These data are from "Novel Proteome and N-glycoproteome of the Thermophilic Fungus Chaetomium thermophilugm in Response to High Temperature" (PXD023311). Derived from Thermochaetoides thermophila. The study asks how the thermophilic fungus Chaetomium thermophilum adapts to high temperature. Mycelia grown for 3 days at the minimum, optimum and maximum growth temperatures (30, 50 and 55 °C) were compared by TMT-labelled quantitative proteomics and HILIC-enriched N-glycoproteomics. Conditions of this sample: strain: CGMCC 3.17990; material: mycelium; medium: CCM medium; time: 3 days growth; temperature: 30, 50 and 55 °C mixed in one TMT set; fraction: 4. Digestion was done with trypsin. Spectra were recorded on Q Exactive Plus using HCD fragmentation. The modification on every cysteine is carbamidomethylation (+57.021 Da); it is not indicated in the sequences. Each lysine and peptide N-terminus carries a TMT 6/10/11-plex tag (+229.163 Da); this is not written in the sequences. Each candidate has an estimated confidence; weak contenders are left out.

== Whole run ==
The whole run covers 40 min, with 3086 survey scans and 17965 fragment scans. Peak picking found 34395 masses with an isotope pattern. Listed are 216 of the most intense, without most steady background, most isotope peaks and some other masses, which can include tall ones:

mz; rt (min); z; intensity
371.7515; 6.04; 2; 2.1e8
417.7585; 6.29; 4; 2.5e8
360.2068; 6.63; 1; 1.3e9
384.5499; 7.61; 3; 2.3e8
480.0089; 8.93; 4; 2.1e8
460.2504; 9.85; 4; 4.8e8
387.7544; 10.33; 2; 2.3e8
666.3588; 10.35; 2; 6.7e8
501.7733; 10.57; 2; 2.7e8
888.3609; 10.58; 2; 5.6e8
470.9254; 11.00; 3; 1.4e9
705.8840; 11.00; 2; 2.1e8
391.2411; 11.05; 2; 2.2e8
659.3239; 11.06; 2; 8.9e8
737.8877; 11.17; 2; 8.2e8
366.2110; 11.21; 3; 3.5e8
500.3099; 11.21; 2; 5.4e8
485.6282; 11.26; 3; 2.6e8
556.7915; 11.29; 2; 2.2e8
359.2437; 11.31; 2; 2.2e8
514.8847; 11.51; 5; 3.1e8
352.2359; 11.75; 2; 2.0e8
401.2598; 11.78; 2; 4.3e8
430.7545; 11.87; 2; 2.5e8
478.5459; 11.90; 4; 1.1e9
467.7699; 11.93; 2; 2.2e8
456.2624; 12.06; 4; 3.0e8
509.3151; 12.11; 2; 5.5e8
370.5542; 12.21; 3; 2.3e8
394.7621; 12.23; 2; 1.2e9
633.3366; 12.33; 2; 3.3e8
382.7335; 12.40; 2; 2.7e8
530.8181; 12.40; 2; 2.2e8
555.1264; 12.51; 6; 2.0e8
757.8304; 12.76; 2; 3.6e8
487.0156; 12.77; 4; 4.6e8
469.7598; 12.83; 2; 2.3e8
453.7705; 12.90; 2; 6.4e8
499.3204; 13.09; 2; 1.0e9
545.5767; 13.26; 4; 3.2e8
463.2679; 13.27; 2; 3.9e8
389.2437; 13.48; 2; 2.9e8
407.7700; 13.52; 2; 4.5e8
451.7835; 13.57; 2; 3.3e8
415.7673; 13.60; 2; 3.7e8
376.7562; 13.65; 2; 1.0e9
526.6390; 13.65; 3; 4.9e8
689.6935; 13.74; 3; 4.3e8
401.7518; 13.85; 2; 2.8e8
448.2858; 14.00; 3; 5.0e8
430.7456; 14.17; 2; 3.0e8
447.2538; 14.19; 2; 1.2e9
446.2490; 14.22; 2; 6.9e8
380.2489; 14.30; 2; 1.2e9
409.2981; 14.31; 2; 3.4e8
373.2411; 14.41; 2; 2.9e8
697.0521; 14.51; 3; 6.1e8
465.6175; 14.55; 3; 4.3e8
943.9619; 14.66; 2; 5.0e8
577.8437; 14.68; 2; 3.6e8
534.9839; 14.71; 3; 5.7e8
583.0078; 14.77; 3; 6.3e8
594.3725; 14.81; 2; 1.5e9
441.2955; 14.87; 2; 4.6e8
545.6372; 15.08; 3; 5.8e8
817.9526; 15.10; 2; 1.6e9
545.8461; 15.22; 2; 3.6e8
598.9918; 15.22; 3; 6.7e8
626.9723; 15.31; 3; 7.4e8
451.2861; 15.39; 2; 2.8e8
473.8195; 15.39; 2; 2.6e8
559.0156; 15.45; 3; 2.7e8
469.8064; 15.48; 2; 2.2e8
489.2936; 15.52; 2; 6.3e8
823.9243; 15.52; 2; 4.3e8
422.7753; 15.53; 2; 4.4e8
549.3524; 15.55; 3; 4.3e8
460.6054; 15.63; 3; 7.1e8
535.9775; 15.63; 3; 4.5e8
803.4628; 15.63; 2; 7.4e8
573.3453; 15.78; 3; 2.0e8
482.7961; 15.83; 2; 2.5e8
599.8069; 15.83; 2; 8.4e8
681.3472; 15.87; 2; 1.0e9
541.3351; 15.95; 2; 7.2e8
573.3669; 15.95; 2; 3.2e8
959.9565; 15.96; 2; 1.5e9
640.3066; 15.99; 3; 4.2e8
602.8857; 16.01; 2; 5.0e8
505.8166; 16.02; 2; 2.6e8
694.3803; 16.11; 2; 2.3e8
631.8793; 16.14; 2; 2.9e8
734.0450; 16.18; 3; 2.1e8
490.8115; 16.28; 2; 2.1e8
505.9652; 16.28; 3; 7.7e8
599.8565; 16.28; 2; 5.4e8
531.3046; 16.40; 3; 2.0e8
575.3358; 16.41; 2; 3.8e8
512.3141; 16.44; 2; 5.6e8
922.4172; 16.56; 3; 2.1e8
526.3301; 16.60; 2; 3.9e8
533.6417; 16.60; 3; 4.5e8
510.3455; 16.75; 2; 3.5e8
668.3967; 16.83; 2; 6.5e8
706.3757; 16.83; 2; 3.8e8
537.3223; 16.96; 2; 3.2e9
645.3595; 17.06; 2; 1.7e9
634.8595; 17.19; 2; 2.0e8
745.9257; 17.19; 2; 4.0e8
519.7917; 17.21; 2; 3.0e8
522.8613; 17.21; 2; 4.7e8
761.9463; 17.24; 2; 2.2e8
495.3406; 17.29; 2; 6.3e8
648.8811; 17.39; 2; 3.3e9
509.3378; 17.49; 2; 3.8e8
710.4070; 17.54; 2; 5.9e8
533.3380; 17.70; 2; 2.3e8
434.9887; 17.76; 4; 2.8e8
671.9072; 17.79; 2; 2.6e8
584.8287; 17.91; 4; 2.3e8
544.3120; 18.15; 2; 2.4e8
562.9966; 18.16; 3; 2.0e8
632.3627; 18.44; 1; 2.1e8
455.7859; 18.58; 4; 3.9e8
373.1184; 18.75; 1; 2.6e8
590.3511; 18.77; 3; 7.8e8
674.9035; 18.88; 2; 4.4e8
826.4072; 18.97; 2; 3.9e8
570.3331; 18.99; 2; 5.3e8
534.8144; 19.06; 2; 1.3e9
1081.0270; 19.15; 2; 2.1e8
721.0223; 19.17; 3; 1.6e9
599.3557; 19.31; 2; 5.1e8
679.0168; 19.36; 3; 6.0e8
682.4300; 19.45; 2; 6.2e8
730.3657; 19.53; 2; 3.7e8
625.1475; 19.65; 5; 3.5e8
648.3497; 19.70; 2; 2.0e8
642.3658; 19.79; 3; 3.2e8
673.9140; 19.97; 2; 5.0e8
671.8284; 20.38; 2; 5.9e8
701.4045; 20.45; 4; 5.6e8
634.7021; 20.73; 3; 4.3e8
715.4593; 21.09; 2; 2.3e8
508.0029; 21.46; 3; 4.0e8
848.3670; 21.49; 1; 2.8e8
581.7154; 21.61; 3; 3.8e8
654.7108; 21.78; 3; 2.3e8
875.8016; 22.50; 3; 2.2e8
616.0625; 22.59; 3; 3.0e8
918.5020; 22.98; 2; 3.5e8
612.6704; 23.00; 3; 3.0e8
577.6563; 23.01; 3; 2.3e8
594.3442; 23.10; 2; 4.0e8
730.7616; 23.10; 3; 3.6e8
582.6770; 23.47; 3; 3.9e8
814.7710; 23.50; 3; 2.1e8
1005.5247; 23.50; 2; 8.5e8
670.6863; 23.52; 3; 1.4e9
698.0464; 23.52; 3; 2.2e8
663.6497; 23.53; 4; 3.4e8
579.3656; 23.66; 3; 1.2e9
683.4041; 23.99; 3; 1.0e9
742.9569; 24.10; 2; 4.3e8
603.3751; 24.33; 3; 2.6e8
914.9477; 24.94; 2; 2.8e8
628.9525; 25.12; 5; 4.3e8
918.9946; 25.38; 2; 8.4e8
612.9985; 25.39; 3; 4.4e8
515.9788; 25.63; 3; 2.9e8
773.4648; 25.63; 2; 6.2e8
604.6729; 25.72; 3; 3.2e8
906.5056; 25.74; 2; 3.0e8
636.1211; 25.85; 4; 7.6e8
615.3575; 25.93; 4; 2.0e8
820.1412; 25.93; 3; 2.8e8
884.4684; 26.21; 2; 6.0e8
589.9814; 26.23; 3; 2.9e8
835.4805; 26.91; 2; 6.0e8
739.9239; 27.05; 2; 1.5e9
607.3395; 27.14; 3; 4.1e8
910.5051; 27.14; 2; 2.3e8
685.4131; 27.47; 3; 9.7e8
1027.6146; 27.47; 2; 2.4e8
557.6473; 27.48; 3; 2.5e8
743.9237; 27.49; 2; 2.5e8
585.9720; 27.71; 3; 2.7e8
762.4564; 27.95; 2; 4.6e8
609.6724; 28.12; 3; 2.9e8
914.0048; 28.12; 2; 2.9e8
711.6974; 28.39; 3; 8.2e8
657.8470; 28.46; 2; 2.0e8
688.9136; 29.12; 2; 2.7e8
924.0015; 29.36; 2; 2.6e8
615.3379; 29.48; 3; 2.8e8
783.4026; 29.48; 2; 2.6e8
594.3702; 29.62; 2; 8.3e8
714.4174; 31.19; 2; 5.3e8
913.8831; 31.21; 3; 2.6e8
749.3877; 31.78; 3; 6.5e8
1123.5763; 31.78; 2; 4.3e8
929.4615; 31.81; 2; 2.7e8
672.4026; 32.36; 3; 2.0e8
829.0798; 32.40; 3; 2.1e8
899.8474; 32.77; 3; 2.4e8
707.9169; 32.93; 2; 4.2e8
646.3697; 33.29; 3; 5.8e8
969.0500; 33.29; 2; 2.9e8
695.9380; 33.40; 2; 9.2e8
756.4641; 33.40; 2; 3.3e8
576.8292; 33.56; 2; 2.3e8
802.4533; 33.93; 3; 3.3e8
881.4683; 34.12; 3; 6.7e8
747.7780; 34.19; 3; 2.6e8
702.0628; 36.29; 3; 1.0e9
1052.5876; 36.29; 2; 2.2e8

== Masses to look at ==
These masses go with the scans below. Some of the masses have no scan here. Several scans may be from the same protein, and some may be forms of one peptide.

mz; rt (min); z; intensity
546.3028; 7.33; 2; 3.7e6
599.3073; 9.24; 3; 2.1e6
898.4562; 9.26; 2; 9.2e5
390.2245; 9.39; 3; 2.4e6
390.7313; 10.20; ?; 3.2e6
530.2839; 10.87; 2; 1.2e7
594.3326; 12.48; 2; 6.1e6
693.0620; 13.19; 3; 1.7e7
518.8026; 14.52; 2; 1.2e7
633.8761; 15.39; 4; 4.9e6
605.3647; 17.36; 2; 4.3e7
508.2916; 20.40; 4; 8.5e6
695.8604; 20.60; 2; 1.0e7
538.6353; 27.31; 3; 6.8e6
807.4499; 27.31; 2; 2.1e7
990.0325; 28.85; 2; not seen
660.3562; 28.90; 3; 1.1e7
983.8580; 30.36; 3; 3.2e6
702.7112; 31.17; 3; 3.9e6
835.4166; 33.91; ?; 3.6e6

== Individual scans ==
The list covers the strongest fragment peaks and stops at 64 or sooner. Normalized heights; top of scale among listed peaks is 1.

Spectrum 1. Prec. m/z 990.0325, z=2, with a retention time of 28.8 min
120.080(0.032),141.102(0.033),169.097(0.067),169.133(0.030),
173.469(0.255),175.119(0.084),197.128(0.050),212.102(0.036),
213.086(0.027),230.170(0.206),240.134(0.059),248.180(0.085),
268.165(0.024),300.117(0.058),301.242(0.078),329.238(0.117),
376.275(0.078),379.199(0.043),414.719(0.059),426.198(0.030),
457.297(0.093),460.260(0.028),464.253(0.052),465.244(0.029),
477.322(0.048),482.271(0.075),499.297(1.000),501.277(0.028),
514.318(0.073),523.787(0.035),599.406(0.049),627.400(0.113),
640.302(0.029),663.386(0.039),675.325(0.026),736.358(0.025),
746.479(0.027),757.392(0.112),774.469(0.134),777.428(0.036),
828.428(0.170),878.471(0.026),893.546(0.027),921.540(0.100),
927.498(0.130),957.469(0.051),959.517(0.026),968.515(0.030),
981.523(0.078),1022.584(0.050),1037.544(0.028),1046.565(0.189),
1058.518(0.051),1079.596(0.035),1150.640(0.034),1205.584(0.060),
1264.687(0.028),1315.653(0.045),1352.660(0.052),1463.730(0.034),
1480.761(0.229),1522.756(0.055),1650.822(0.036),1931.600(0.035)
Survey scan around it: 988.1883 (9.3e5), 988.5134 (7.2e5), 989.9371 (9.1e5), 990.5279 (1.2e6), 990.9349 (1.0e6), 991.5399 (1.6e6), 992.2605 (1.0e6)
Possible identities:
1. VQGLFFTGANTDPNIR 99%
Matched peaks:
* 175.119 = y1
* 499.297 = y4
* 957.469 = y9
* 1058.518 = y10
* 1205.584 = y11
* 1352.660 = y12
* 1522.756 = y14
* 1650.822 = y15
* 329.238 = b1
* 457.297 = b2
* 514.318 = b3
* 627.400 = b4
* 774.469 = b5
* 921.540 = b6
* 1022.584 = b7
* 1150.640 = b9
* 1264.687 = b10
* 1480.761 = b12
* 482.271 = y4-NH3
* 1463.730 = b12-NH3
* 301.242 = a1
* 599.406 = a4
* 746.479 = a5
* 893.546 = a6
* 981.523 = parent-NH3²⁺
* 212.102 = int. PN
* 213.086 = int. DP
* 120.080 = imm. F
* 230.170 = cleaved tag

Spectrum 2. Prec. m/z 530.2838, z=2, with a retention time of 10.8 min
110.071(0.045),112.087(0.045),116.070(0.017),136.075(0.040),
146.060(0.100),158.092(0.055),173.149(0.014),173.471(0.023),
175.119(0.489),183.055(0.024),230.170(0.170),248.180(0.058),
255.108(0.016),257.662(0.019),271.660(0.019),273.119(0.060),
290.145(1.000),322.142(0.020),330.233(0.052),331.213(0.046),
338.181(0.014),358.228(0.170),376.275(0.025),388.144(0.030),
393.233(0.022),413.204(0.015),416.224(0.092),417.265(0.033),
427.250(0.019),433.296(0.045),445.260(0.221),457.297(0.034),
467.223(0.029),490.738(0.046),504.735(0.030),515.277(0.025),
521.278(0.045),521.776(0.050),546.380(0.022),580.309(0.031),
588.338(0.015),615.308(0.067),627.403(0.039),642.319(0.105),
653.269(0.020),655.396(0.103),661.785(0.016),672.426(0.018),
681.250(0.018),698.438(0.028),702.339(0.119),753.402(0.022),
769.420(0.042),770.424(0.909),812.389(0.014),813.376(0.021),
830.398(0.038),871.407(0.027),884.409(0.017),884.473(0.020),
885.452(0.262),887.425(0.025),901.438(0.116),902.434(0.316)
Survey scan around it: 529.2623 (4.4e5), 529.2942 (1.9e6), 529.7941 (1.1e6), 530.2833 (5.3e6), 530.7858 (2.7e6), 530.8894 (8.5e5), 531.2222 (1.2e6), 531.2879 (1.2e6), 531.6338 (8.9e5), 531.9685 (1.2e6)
Possible identities:
1. QSPLDDR 98%
Matched peaks:
* 175.119 = y1
* 290.145 = y2
* 615.308 = y5
* 702.339 = y6
* 358.228 = b1
* 445.260 = b2
* 655.396 = b4
* 770.424 = b5
* 885.452 = b6
* 158.092 = y1-NH3
* 273.119 = y2-NH3
* 388.144 = y3-NH3
* 427.250 = b2-H2O
* 753.402 = b5-NH3
* 330.233 = a1
* 417.265 = a2
* 627.403 = a4
* 521.278 = parent-H2O²⁺
* 521.776 = parent-NH3²⁺
* 413.204 = int. SPLD
* 112.087 = imm. R-NH3
* 230.170 = cleaved tag

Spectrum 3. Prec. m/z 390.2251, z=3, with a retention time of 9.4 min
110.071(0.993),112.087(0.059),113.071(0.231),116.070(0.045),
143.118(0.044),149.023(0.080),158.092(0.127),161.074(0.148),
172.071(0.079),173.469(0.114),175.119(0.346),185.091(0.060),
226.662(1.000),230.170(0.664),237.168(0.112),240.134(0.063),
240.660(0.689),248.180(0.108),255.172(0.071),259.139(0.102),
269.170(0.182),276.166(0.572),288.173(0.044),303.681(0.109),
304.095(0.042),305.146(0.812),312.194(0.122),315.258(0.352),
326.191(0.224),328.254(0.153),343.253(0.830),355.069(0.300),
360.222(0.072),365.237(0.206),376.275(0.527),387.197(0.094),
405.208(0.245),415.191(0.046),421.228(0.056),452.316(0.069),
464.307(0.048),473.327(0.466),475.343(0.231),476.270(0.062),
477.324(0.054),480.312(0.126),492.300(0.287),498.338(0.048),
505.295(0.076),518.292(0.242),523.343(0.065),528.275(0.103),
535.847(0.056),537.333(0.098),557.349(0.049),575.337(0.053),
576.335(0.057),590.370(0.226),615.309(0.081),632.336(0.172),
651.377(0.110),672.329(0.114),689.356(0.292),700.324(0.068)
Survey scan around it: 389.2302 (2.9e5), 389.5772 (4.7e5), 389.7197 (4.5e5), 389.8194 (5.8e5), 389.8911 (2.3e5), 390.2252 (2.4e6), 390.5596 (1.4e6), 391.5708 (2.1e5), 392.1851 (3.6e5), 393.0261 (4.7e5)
Possible identities:
1. LHGNLETR 99%
Matched peaks:
* 175.119 = y1
* 276.166 = y2
* 405.208 = y3
* 518.292 = y4
* 632.336 = y5
* 689.356 = y6
* 343.253 = b1
* 480.312 = b2
* 240.660 = b2²⁺
* 537.333 = b3
* 269.170 = b3²⁺
* 651.377 = b4
* 326.191 = b4²⁺
* 158.092 = y1-NH3
* 259.139 = y2-NH3
* 387.197 = y3-H2O
* 615.309 = y5-NH3
* 672.329 = y6-NH3
* 315.258 = a1
* 452.316 = a2
* 172.071 = int. GN
* 110.071 = imm. H
* 112.087 = imm. R-NH3
* 230.170 = cleaved tag

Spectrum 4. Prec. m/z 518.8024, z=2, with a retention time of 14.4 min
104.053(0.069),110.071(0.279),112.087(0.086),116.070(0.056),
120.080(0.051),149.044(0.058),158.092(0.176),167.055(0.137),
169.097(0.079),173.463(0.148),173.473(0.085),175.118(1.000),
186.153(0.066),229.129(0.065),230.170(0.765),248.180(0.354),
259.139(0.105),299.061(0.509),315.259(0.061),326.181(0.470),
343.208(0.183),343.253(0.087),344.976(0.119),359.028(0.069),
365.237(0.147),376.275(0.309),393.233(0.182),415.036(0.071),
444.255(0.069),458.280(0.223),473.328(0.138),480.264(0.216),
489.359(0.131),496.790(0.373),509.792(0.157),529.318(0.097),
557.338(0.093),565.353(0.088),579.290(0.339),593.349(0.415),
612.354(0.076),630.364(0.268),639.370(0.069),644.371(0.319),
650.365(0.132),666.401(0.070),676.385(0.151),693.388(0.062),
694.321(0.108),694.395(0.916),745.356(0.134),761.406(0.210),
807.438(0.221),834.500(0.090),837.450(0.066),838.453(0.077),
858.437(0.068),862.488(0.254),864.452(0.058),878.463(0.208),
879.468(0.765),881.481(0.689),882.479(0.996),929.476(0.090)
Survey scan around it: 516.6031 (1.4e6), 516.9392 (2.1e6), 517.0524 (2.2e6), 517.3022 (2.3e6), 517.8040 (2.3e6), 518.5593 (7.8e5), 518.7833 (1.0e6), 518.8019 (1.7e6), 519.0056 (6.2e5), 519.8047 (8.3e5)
Possible identities:
1. YSLTPAR 99%
Matched peaks:
* 175.118 = y1
* 343.208 = y3
* 444.255 = y4
* 557.338 = y5
* 644.371 = y6
* 393.233 = b1
* 480.264 = b2
* 593.349 = b3
* 694.395 = b4
* 862.488 = b6
* 158.092 = y1-NH3
* 229.129 = y2-NH3
* 326.181 = y3-NH3
* 676.385 = b4-H2O
* 365.237 = a1
* 565.353 = a3
* 666.401 = a4
* 509.792 = parent-H2O²⁺
* 112.087 = imm. R-NH3
* 230.170 = cleaved tag

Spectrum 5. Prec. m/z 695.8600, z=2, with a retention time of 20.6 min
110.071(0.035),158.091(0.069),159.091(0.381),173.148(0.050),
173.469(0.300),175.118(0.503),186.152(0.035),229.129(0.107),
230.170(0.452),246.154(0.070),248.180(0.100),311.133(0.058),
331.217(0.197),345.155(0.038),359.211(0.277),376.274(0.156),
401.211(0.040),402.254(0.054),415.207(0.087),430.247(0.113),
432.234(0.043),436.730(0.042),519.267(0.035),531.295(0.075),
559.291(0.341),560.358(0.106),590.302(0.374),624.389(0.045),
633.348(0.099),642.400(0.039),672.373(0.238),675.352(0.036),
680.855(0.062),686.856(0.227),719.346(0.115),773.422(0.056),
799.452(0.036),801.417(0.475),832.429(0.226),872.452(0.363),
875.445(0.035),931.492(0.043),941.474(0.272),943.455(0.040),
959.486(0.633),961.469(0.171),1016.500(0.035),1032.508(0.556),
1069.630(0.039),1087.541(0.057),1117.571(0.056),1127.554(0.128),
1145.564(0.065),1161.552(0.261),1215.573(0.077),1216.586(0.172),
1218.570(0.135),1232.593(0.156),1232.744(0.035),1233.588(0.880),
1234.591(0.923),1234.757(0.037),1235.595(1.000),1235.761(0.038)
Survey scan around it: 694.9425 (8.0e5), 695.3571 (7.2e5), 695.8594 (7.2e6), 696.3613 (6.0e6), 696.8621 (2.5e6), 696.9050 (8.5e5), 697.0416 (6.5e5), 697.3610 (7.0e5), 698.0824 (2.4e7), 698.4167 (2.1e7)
Possible identities:
1. EAEIEASWAR 99%
Matched peaks:
* 175.118 = y1
* 246.154 = y2
* 432.234 = y3
* 519.267 = y4
* 590.302 = y5
* 719.346 = y6
* 832.429 = y7
* 961.469 = y8
* 1032.508 = y9
* 359.211 = b1
* 430.247 = b2
* 559.291 = b3
* 672.373 = b4
* 801.417 = b5
* 872.452 = b6
* 959.486 = b7
* 1145.564 = b8
* 158.091 = y1-NH3
* 229.129 = y2-NH3
* 415.207 = y3-NH3
* 943.455 = y8-H2O
* 941.474 = b7-H2O
* 1127.554 = b8-H2O
* 331.217 = a1
* 402.254 = a2
* 531.295 = a3
* 773.422 = a5
* 931.492 = a7
* 1117.571 = a8
* 686.856 = parent-H2O²⁺
* 345.155 = int. ASW
* 159.091 = imm. W
* 230.170 = cleaved tag

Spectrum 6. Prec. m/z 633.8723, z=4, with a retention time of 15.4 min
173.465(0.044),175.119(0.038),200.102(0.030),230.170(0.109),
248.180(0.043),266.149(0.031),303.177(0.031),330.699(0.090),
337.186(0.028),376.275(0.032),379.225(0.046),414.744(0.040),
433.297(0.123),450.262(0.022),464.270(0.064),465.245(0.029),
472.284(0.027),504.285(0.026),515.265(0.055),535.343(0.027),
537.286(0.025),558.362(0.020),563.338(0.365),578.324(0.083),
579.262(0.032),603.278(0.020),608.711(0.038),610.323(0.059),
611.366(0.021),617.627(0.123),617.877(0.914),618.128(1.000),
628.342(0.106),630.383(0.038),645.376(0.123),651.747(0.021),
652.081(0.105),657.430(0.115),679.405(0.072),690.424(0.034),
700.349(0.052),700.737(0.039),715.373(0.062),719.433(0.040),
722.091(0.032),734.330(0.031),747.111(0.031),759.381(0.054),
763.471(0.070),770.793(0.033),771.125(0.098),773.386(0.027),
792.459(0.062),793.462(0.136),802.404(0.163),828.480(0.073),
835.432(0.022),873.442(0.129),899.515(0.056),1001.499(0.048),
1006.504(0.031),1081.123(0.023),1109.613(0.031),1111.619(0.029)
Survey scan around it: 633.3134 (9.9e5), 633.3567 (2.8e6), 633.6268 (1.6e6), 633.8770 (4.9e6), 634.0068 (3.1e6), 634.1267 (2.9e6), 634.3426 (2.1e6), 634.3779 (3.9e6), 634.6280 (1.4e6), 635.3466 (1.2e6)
Possible identities:
1. M(ox)SDAKPDVVIKPDGK 90%
Matched peaks:
* 376.275 = y1
* 433.297 = y2
* 645.376 = y4
* 558.362 = y6²⁺
* 657.430 = y8²⁺
* 763.471 = y10²⁺
* 652.081 = y12³⁺
* 690.424 = y13³⁺
* 719.433 = y14³⁺
* 579.262 = b3
* 504.285 = b5²⁺
* 610.323 = b7²⁺
* 700.737 = b13³⁺
* 266.149 = y3-NH3²⁺
* 515.265 = b3-CH4SO
* 617.877 = parent-CH4SO⁴⁺
* 230.170 = cleaved tag
* 618.128 = parent-CH4SO⁴⁺ iso1

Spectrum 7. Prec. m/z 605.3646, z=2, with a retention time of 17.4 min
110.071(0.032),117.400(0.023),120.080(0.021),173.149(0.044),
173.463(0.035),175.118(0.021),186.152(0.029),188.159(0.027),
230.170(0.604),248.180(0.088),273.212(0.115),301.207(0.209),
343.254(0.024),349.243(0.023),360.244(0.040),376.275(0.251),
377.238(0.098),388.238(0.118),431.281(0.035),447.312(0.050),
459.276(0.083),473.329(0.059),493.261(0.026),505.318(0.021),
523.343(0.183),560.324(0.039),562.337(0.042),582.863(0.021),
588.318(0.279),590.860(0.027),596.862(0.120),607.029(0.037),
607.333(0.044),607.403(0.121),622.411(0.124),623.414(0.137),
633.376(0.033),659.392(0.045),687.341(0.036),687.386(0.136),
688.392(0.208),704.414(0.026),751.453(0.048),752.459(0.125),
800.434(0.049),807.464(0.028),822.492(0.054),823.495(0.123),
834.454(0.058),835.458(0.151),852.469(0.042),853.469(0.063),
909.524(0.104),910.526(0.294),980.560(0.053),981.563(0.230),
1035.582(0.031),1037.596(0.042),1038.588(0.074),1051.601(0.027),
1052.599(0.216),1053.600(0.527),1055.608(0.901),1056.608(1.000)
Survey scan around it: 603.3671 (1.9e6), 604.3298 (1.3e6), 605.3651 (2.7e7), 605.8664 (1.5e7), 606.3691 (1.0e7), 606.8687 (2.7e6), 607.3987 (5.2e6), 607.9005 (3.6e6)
Possible identities:
1. ASAEVFK 99%
Matched peaks:
* 376.275 = y1
* 523.343 = y2
* 622.411 = y3
* 751.453 = y4
* 822.492 = y5
* 909.524 = y6
* 301.207 = b1
* 388.238 = b2
* 459.276 = b3
* 588.318 = b4
* 687.386 = b5
* 834.454 = b6
* 273.212 = a1
* 360.244 = a2
* 431.281 = a3
* 560.324 = a4
* 659.392 = a5
* 120.080 = imm. F
* 230.170 = cleaved tag

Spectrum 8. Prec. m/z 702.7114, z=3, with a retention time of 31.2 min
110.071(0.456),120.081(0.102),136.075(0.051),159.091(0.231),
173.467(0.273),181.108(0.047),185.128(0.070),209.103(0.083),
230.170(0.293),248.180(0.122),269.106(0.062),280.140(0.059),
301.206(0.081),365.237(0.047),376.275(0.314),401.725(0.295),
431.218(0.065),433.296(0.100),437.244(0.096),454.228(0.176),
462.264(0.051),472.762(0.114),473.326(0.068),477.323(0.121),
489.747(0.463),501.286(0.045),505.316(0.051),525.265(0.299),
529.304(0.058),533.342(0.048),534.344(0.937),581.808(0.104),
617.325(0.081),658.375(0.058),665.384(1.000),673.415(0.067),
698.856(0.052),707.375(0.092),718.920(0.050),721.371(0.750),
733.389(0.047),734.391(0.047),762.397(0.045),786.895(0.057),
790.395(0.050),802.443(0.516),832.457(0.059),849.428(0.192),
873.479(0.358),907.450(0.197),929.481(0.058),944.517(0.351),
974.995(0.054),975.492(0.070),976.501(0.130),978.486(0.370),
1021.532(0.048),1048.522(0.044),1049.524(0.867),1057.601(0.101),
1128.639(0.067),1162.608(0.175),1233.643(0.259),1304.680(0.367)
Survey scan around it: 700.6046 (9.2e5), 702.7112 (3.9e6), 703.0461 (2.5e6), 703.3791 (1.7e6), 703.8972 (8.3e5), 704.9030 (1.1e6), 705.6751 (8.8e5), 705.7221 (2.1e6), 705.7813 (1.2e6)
Possible identities:
1. AFGTDWAAIAAHMGTK 99%
Matched peaks:
* 376.275 = y1
* 477.323 = y2
* 534.344 = y3
* 665.384 = y4
* 802.443 = y5
* 401.725 = y5²⁺
* 873.479 = y6
* 437.244 = y6²⁺
* 944.517 = y7
* 472.762 = y7²⁺
* 1057.601 = y8
* 529.304 = y8²⁺
* 1128.639 = y9
* 301.206 = b1
* 721.371 = b5
* 907.450 = b6
* 978.486 = b7
* 1049.524 = b8
* 1162.608 = b9
* 1233.643 = b10
* 1304.680 = b11
* 786.895 = b13²⁺
* 1021.532 = a8
* 181.108 = int. AH-CO
* 185.128 = int. AI
* 209.103 = int. AH
* 269.106 = int. HM
* 280.140 = int. AAH
* 110.071 = imm. H
* 120.081 = imm. F
* 159.091 = imm. W
* 230.170 = cleaved tag

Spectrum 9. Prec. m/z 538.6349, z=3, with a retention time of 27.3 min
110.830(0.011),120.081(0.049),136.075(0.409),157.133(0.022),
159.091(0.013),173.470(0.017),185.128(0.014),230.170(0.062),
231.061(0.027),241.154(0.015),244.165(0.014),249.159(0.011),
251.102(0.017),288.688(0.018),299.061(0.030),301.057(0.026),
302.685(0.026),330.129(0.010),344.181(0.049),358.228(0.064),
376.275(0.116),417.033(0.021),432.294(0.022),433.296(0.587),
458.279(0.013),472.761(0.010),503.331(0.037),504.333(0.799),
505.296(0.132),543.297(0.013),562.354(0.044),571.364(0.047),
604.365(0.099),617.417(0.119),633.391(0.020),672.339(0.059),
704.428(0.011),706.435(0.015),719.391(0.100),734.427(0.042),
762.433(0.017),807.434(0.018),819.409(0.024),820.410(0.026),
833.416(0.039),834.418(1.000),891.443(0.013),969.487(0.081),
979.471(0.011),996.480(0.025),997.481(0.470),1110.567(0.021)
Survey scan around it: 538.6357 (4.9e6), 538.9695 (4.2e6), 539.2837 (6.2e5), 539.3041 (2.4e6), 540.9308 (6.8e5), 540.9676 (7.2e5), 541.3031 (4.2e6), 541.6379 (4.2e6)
Possible identities:
1. QFVDDYLAGK 99%
Matched peaks:
* 376.275 = y1
* 433.296 = y2
* 504.333 = y3
* 617.417 = y4
* 358.228 = b1
* 505.296 = b2
* 604.365 = b3
* 719.391 = b4
* 834.418 = b5
* 997.481 = b6
* 1110.567 = b7
* 979.471 = b6-H2O
* 969.487 = a6
* 157.133 = int. LA-CO
* 185.128 = int. LA
* 231.061 = int. DD
* 330.129 = int. VDD
* 120.081 = imm. F
* 136.075 = imm. Y
* 230.170 = cleaved tag

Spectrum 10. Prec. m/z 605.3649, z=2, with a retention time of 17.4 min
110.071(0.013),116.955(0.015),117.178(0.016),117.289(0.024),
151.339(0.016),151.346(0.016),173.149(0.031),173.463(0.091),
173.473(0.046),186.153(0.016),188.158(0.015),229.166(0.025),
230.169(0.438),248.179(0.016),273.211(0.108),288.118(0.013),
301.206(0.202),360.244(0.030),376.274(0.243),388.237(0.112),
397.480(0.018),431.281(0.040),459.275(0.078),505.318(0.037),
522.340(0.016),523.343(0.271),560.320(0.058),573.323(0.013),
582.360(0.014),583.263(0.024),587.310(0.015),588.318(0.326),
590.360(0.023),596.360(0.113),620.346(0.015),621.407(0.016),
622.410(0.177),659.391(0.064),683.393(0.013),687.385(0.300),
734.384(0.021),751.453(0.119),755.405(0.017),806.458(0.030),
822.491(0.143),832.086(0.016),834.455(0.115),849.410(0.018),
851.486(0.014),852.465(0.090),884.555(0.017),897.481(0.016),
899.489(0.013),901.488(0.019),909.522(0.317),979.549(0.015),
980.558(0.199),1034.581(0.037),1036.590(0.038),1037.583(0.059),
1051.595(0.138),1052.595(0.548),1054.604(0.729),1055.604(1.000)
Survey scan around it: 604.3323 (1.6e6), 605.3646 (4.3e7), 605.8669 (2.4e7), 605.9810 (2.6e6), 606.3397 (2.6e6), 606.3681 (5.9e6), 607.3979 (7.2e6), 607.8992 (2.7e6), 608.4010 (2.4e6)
The same precursor as scan 7 and at about the same time. Shared peaks include that scan's b5, b6, y1, y2, y3, y4, y5 and y6.
Possible identities:
1. ASAEVFK 99%
Matched peaks:
* 376.274 = y1
* 523.343 = y2
* 622.410 = y3
* 751.453 = y4
* 822.491 = y5
* 909.522 = y6
* 301.206 = b1
* 388.237 = b2
* 459.275 = b3
* 588.318 = b4
* 687.385 = b5
* 834.455 = b6
* 273.211 = a1
* 360.244 = a2
* 431.281 = a3
* 560.320 = a4
* 659.391 = a5
* 806.458 = a6
* 596.360 = parent-H2O²⁺
* 288.118 = int. SAE
* 230.169 = cleaved tag

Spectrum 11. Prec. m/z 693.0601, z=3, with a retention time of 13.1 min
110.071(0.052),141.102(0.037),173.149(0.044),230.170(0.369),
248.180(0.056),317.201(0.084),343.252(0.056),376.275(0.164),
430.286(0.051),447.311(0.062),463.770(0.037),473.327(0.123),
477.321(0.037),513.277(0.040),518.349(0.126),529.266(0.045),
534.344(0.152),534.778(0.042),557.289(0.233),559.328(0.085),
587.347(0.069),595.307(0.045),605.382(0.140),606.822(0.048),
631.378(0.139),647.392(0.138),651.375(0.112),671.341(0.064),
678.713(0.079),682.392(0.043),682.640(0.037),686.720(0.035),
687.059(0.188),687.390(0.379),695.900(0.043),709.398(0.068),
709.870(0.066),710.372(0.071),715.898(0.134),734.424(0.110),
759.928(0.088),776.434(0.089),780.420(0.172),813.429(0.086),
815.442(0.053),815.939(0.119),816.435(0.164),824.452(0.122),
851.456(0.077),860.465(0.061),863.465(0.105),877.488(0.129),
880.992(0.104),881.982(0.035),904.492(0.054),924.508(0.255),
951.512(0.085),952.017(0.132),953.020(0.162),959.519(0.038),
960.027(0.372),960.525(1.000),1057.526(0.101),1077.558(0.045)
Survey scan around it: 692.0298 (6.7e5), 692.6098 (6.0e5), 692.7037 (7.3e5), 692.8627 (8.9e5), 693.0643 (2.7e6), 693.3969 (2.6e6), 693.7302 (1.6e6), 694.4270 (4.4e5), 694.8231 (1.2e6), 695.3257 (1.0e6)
Possible identities:
1. SIEQEKQEEAAK 99%
Matched peaks:
* 376.275 = y1
* 447.311 = y2
* 518.349 = y3
* 647.392 = y4
* 776.434 = y5
* 904.492 = y6
* 631.378 = y7²⁺
* 695.900 = y8²⁺
* 759.928 = y9²⁺
* 824.452 = y10²⁺
* 880.992 = y11²⁺
* 317.201 = b1
* 430.286 = b2
* 559.328 = b3
* 687.390 = b4
* 816.435 = b5
* 587.347 = b6²⁺
* 651.375 = b7²⁺
* 715.898 = b8²⁺
* 780.420 = b9²⁺
* 815.939 = b10²⁺
* 851.456 = b11²⁺
* 815.442 = y10-H2O²⁺
* 687.059 = parent-H2O³⁺
* 230.170 = cleaved tag

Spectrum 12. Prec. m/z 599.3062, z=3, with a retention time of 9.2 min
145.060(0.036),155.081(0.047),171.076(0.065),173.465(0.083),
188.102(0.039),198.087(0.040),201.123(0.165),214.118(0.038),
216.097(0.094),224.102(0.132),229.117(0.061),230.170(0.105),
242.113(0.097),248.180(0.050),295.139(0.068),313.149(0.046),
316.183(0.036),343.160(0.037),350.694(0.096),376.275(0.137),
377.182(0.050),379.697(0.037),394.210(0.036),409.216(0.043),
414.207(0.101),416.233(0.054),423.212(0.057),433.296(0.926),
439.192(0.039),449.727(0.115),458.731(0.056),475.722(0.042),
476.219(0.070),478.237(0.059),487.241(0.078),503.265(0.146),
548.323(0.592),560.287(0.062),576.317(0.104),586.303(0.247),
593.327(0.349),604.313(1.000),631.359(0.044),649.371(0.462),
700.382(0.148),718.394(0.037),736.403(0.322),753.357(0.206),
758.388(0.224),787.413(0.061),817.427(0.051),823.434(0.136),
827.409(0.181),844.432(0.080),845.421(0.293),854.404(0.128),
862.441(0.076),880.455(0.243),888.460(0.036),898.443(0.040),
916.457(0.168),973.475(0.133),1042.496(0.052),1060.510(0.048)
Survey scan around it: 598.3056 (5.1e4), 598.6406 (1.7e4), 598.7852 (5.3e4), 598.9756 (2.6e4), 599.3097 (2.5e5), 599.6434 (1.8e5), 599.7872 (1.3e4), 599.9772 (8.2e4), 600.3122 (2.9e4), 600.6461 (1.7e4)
Possible identities:
1. DASTPGSAGSSTDGK 99%
Matched peaks:
* 376.275 = y1
* 433.296 = y2
* 548.323 = y3
* 649.371 = y4
* 736.403 = y5
* 823.434 = y6
* 880.455 = y7
* 416.233 = b2
* 503.265 = b3
* 604.313 = b4
* 758.388 = b6
* 845.421 = b7
* 916.457 = b8
* 973.475 = b9
* 1060.510 = b10
* 631.359 = y4-H2O
* 316.183 = y4-H2O²⁺
* 718.394 = y5-H2O
* 862.441 = y7-H2O
* 586.303 = b4-H2O
* 827.409 = b7-H2O
* 898.443 = b8-H2O
* 1042.496 = b10-H2O
* 576.317 = a4
* 817.427 = a7
* 888.460 = a8
* 145.060 = int. GS
* 155.081 = int. PG
* 198.087 = int. GSA-H2O
* 216.097 = int. GSA
* 224.102 = int. PGS-H2O
* 242.113 = int. PGS
* 313.149 = int. PGSA
* 343.160 = int. STPG
* 230.170 = cleaved tag

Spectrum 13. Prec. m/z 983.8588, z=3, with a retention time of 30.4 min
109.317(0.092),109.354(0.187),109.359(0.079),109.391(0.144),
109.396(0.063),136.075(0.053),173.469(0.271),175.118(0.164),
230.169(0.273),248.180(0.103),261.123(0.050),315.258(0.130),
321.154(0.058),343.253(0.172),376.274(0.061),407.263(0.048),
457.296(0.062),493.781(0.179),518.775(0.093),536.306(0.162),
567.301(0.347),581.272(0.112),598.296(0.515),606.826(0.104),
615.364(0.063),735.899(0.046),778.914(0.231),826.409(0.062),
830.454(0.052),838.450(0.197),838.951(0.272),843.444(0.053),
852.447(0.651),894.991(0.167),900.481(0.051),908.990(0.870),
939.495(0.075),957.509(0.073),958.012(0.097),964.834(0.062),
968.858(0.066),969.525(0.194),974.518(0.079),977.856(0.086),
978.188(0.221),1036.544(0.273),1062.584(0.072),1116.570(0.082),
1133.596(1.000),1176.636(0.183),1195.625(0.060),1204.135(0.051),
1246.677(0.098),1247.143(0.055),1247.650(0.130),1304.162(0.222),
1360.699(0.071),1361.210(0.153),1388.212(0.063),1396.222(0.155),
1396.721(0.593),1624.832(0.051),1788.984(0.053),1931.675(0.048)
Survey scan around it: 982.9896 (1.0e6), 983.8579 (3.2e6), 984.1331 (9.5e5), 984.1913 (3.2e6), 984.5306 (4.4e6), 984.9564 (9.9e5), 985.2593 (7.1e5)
Possible identities:
1. INSATNRPELGSSFIPPLVEPYYR 99%
Matched peaks:
* 175.118 = y1
* 598.296 = y4
* 826.409 = y6
* 939.495 = y7
* 1036.544 = y8
* 518.775 = y8²⁺
* 1133.596 = y9
* 567.301 = y9²⁺
* 1246.677 = y10
* 1624.832 = y14
* 1247.143 = y22²⁺
* 1304.162 = y23²⁺
* 343.253 = b1
* 457.296 = b2
* 615.364 = b4
* 830.454 = b6
* 493.781 = b7²⁺
* 606.826 = b9²⁺
* 778.914 = b13²⁺
* 852.447 = b14²⁺
* 908.990 = b15²⁺
* 957.509 = b16²⁺
* 1062.584 = b18²⁺
* 1176.636 = b20²⁺
* 321.154 = y2-NH3
* 581.272 = y4-NH3
* 1116.570 = y9-NH3
* 969.525 = b7-NH3
* 1195.625 = b9-NH3
* 843.444 = b14-H2O²⁺
* 900.481 = b15-NH3²⁺
* 315.258 = a1
* 977.856 = parent-H2O³⁺
* 978.188 = parent-NH3³⁺
* 261.123 = int. PY
* 407.263 = int. PPLV
* 536.306 = int. PPLVE
* 136.075 = imm. Y
* 230.169 = cleaved tag
* 958.012 = b16²⁺ iso1
* 1247.650 = y22²⁺ iso1

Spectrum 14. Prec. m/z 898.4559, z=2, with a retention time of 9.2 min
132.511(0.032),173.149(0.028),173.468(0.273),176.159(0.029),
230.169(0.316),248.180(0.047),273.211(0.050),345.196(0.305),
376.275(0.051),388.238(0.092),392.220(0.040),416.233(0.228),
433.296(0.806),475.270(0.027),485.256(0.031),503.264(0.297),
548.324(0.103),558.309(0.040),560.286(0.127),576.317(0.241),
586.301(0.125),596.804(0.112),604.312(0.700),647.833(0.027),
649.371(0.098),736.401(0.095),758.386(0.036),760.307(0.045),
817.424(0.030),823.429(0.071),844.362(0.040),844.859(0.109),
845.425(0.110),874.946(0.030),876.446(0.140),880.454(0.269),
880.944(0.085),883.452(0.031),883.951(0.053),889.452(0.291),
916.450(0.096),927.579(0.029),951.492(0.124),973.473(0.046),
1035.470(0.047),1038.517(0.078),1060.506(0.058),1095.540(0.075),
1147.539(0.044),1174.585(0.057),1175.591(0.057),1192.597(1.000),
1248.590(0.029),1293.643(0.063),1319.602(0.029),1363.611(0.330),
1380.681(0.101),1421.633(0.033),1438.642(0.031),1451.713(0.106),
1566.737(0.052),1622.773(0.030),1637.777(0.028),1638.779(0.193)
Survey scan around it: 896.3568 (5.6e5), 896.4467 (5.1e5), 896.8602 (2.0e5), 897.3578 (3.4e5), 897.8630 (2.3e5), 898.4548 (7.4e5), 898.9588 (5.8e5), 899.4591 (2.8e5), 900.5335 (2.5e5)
The same neutral mass as scan 12, at another charge and at about the same time. The peaks in common include scan 12's b10, y1, y2, y3, y4, y5, y6 and y7.
Possible identities:
1. DASTPGSAGSSTDGK 99%
Matched peaks:
* 376.275 = y1
* 433.296 = y2
* 548.324 = y3
* 649.371 = y4
* 736.401 = y5
* 823.429 = y6
* 880.454 = y7
* 951.492 = y8
* 1038.517 = y9
* 1095.540 = y10
* 1192.597 = y11
* 596.804 = y11²⁺
* 1293.643 = y12
* 1380.681 = y13
* 1451.713 = y14
* 345.196 = b1
* 416.233 = b2
* 503.264 = b3
* 604.312 = b4
* 758.386 = b6
* 845.425 = b7
* 916.450 = b8
* 973.473 = b9
* 1060.506 = b10
* 1147.539 = b11
* 1248.590 = b12
* 1363.611 = b13
* 1174.585 = y11-H2O
* 485.256 = b3-H2O
* 586.301 = b4-H2O
* 388.238 = a2
* 475.270 = a3
* 576.317 = a4
* 817.424 = a7
* 889.452 = parent-H2O²⁺
* 230.169 = cleaved tag
* 1175.591 = y11-H2O iso1

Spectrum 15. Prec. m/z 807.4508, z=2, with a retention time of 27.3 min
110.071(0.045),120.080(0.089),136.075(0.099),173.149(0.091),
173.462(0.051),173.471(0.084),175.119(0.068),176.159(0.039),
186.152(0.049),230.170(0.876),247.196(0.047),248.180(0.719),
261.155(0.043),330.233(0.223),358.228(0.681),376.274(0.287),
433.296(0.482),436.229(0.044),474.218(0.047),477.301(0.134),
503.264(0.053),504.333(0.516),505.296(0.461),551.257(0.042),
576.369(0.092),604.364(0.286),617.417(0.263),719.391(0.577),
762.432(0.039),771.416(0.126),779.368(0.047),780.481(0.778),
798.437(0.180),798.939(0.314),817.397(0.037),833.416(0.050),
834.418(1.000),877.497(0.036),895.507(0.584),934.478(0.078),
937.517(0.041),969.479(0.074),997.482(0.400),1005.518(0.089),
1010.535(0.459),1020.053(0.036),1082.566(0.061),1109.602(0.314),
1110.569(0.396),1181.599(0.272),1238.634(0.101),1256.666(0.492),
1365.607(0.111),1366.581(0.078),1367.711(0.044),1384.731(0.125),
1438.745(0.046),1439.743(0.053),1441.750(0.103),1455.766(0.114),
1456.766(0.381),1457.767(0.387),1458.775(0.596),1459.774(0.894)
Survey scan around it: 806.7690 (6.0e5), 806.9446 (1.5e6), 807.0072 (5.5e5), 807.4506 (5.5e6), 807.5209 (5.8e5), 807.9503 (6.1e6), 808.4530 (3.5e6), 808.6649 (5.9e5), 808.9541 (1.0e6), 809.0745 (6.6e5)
Same neutral mass as scan 9, in a different charge state and at about the same time. Shared peaks include scan 9's b4, b5, b6, b7, y1, y2, y3 and y4.
Possible identities:
1. QFVDDYLAGK 99%
Matched peaks:
* 376.274 = y1
* 433.296 = y2
* 504.333 = y3
* 617.417 = y4
* 780.481 = y5
* 895.507 = y6
* 1010.535 = y7
* 1109.602 = y8
* 1256.666 = y9
* 358.228 = b1
* 505.296 = b2
* 604.364 = b3
* 719.391 = b4
* 834.418 = b5
* 997.482 = b6
* 1110.569 = b7
* 1181.599 = b8
* 1238.634 = b9
* 877.497 = y6-H2O
* 817.397 = b5-NH3
* 330.233 = a1
* 477.301 = a2
* 576.369 = a3
* 1082.566 = a7
* 798.437 = parent-H2O²⁺
* 798.939 = parent-NH3²⁺
* 120.080 = imm. F
* 136.075 = imm. Y
* 230.170 = cleaved tag

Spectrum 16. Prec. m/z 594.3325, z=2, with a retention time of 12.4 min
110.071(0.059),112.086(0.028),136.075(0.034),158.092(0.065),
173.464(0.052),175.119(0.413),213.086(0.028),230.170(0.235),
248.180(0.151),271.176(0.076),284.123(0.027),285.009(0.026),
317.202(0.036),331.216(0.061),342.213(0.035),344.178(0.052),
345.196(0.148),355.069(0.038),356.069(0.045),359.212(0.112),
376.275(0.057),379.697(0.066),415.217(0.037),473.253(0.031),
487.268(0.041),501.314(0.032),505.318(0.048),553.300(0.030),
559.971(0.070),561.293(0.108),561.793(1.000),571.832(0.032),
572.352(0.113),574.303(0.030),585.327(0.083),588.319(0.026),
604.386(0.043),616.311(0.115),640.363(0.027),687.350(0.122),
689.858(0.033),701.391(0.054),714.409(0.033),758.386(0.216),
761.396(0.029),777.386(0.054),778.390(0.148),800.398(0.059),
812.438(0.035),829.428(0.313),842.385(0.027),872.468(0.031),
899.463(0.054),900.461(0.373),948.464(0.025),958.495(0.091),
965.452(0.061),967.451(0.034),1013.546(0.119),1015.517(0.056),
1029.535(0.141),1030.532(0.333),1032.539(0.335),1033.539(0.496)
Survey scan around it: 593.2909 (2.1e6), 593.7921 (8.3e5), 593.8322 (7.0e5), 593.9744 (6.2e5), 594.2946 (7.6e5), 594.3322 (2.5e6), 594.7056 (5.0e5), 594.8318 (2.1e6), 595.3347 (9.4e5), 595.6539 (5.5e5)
Possible identities:
1. EQEAAAALR 99%
Matched peaks:
* 175.119 = y1
* 501.314 = y5
* 572.352 = y6
* 701.391 = y7
* 359.212 = b1
* 487.268 = b2
* 616.311 = b3
* 687.350 = b4
* 758.386 = b5
* 829.428 = b6
* 900.461 = b7
* 1013.546 = b8
* 158.092 = y1-NH3
* 271.176 = y2-NH3
* 342.213 = y3-NH3
* 331.216 = a1
* 588.319 = a3
* 872.468 = a7
* 585.327 = parent-H2O²⁺
* 112.086 = imm. R-NH3
* 230.170 = cleaved tag

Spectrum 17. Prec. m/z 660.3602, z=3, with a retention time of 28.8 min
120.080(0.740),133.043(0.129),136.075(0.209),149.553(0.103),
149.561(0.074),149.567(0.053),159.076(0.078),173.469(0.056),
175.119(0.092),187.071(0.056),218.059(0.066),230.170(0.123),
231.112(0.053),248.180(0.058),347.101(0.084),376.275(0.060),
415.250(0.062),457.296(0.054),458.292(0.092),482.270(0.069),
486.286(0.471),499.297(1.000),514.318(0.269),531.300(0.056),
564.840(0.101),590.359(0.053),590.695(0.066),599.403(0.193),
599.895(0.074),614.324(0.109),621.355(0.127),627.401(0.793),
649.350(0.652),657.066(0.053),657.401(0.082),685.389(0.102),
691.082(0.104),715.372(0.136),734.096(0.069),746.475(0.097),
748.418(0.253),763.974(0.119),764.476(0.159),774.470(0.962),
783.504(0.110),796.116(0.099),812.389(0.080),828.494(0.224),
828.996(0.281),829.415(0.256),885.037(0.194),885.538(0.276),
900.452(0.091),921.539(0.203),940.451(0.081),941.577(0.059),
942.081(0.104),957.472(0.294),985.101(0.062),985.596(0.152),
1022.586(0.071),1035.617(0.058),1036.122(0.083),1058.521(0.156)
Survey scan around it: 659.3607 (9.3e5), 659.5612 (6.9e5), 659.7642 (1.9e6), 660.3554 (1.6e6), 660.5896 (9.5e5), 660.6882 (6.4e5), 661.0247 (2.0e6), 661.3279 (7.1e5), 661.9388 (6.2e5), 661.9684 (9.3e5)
The same neutral mass as scan 1, at another charge and at about the same time. Shared peaks include that scan's b4, b5, b6, b7, y1, y4, y9 and y10.
Possible identities:
1. VQGLFFTGANTDPNIR 90%
Matched peaks:
* 175.119 = y1
* 499.297 = y4
* 614.324 = y5
* 715.372 = y6
* 829.415 = y7
* 900.452 = y8
* 957.472 = y9
* 1058.521 = y10
* 457.296 = b2
* 514.318 = b3
* 627.401 = b4
* 774.470 = b5
* 921.539 = b6
* 1022.586 = b7
* 482.270 = y4-NH3
* 812.389 = y7-NH3
* 940.451 = y9-NH3
* 599.403 = a4
* 746.475 = a5
* 159.076 = int. TG
* 120.080 = imm. F
* 230.170 = cleaved tag

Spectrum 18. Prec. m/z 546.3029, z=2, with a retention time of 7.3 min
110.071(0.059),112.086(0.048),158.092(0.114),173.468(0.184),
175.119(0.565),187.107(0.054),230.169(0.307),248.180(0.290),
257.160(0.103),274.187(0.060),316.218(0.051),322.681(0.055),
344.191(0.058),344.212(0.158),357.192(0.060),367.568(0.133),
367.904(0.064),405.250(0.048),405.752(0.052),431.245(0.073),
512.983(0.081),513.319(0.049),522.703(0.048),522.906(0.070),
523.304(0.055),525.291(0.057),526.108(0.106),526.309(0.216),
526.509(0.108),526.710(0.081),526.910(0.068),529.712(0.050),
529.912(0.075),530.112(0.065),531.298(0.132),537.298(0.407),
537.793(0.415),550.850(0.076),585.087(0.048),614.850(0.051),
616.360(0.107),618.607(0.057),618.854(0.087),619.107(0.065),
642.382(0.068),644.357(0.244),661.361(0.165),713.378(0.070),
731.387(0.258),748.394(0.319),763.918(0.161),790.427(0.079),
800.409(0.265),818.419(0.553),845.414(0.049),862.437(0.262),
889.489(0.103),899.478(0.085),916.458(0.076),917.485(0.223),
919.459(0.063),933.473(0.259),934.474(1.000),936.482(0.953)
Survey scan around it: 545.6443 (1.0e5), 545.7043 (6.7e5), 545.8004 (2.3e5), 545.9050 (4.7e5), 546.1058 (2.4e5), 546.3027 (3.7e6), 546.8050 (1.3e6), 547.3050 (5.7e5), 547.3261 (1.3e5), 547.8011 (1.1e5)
Possible identities:
1. NSGGVSSVR 99%
Matched peaks:
* 175.119 = y1
* 274.187 = y2
* 661.361 = y7
* 748.394 = y8
* 344.212 = b1
* 431.245 = b2
* 644.357 = b5
* 731.387 = b6
* 818.419 = b7
* 917.485 = b8
* 158.092 = y1-NH3
* 257.160 = y2-NH3
* 344.191 = y3-NH3
* 713.378 = b6-H2O
* 800.409 = b7-H2O
* 899.478 = b8-H2O
* 316.218 = a1
* 616.360 = a5
* 790.427 = a7
* 889.489 = a8
* 537.298 = parent-H2O²⁺
* 537.793 = parent-NH3²⁺
* 187.107 = int. VS
* 112.086 = imm. R-NH3
* 230.169 = cleaved tag

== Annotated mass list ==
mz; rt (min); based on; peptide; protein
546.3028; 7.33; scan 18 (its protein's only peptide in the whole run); NSGGVSSVR; Uncharacterized protein (G0SEG8) (rests on one peptide)
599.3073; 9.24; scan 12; DASTPGSAGSSTDGK; Uncharacterized protein (G0S3C6)
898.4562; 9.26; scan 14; DASTPGSAGSSTDGK; Uncharacterized protein (G0S3C6)
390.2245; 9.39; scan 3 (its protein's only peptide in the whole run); LHGNLETR; Putative exocyst complex component sec3 protein (G0S8T7) (rests on one peptide)
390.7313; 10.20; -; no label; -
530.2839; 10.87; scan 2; QSPLDDR; Nuclear protein localization protein 4 (G0S0B4)
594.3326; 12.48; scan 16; EQEAAAALR; SANT domain-containing protein (G0S219)
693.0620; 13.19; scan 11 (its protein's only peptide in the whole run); SIEQEKQEEAAK; Proteasome subunit alpha type (G0SHF6) (rests on one peptide)
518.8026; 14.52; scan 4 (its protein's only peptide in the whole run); YSLTPAR; SRP9 domain-containing protein (G0SFJ6) (rests on one peptide)
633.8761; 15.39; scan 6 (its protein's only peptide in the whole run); M(ox)SDAKPDVVIKPDGK; Uncharacterized protein (G0SBQ2) (rests on one peptide)
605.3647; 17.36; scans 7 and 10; ASAEVFK; Protein disulfide-isomerase (G0SGS2)
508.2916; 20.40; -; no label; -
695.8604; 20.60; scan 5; EAEIEASWAR; Uncharacterized protein (G0S3C6)
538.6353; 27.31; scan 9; QFVDDYLAGK; Protein disulfide-isomerase (G0SGS2)
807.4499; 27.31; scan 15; QFVDDYLAGK; Protein disulfide-isomerase (G0SGS2)
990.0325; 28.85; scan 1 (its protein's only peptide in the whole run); VQGLFFTGANTDPNIR; Pyridoxamine 5'-phosphate oxidase Alr4036 family FMN-binding domain-containing protein (G0S3P3) (rests on one peptide)
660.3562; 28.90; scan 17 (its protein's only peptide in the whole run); VQGLFFTGANTDPNIR; Pyridoxamine 5'-phosphate oxidase Alr4036 family FMN-binding domain-containing protein (G0S3P3) (rests on one peptide)
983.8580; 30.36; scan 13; INSATNRPELGSSFIPPLVEPYYR; Nuclear protein localization protein 4 (G0S0B4)
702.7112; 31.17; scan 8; AFGTDWAAIAAHMGTK; SANT domain-containing protein (G0S219)
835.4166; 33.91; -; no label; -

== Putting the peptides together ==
- Scans 2 and 13: 2 peptides of Nuclear protein localization protein 4 (CTHT_0009420, G0S0B4, Chaetomium thermophilum). These scans cover residues 138-144 and 199-222 of its 659 residues.
- Scans 5, 12 and 14: 2 peptides of Uncharacterized protein (CTHT_0020530, G0S3C6, Chaetomium thermophilum). These scans cover residues 328-337 and 841-855 of its 1033 residues.
- Scans 7, 9, 10 and 15: 2 peptides of Protein disulfide-isomerase (CTHT_0067360, G0SGS2, Chaetomium thermophilum). These scans cover residues 159-165 and 330-339 of its 519 residues.
- Scans 8 and 16: 2 peptides of SANT domain-containing protein (CTHT_0015680, G0S219, Chaetomium thermophilum). These scans cover residues 1473-1488 and 2343-2351 of its 2507 residues.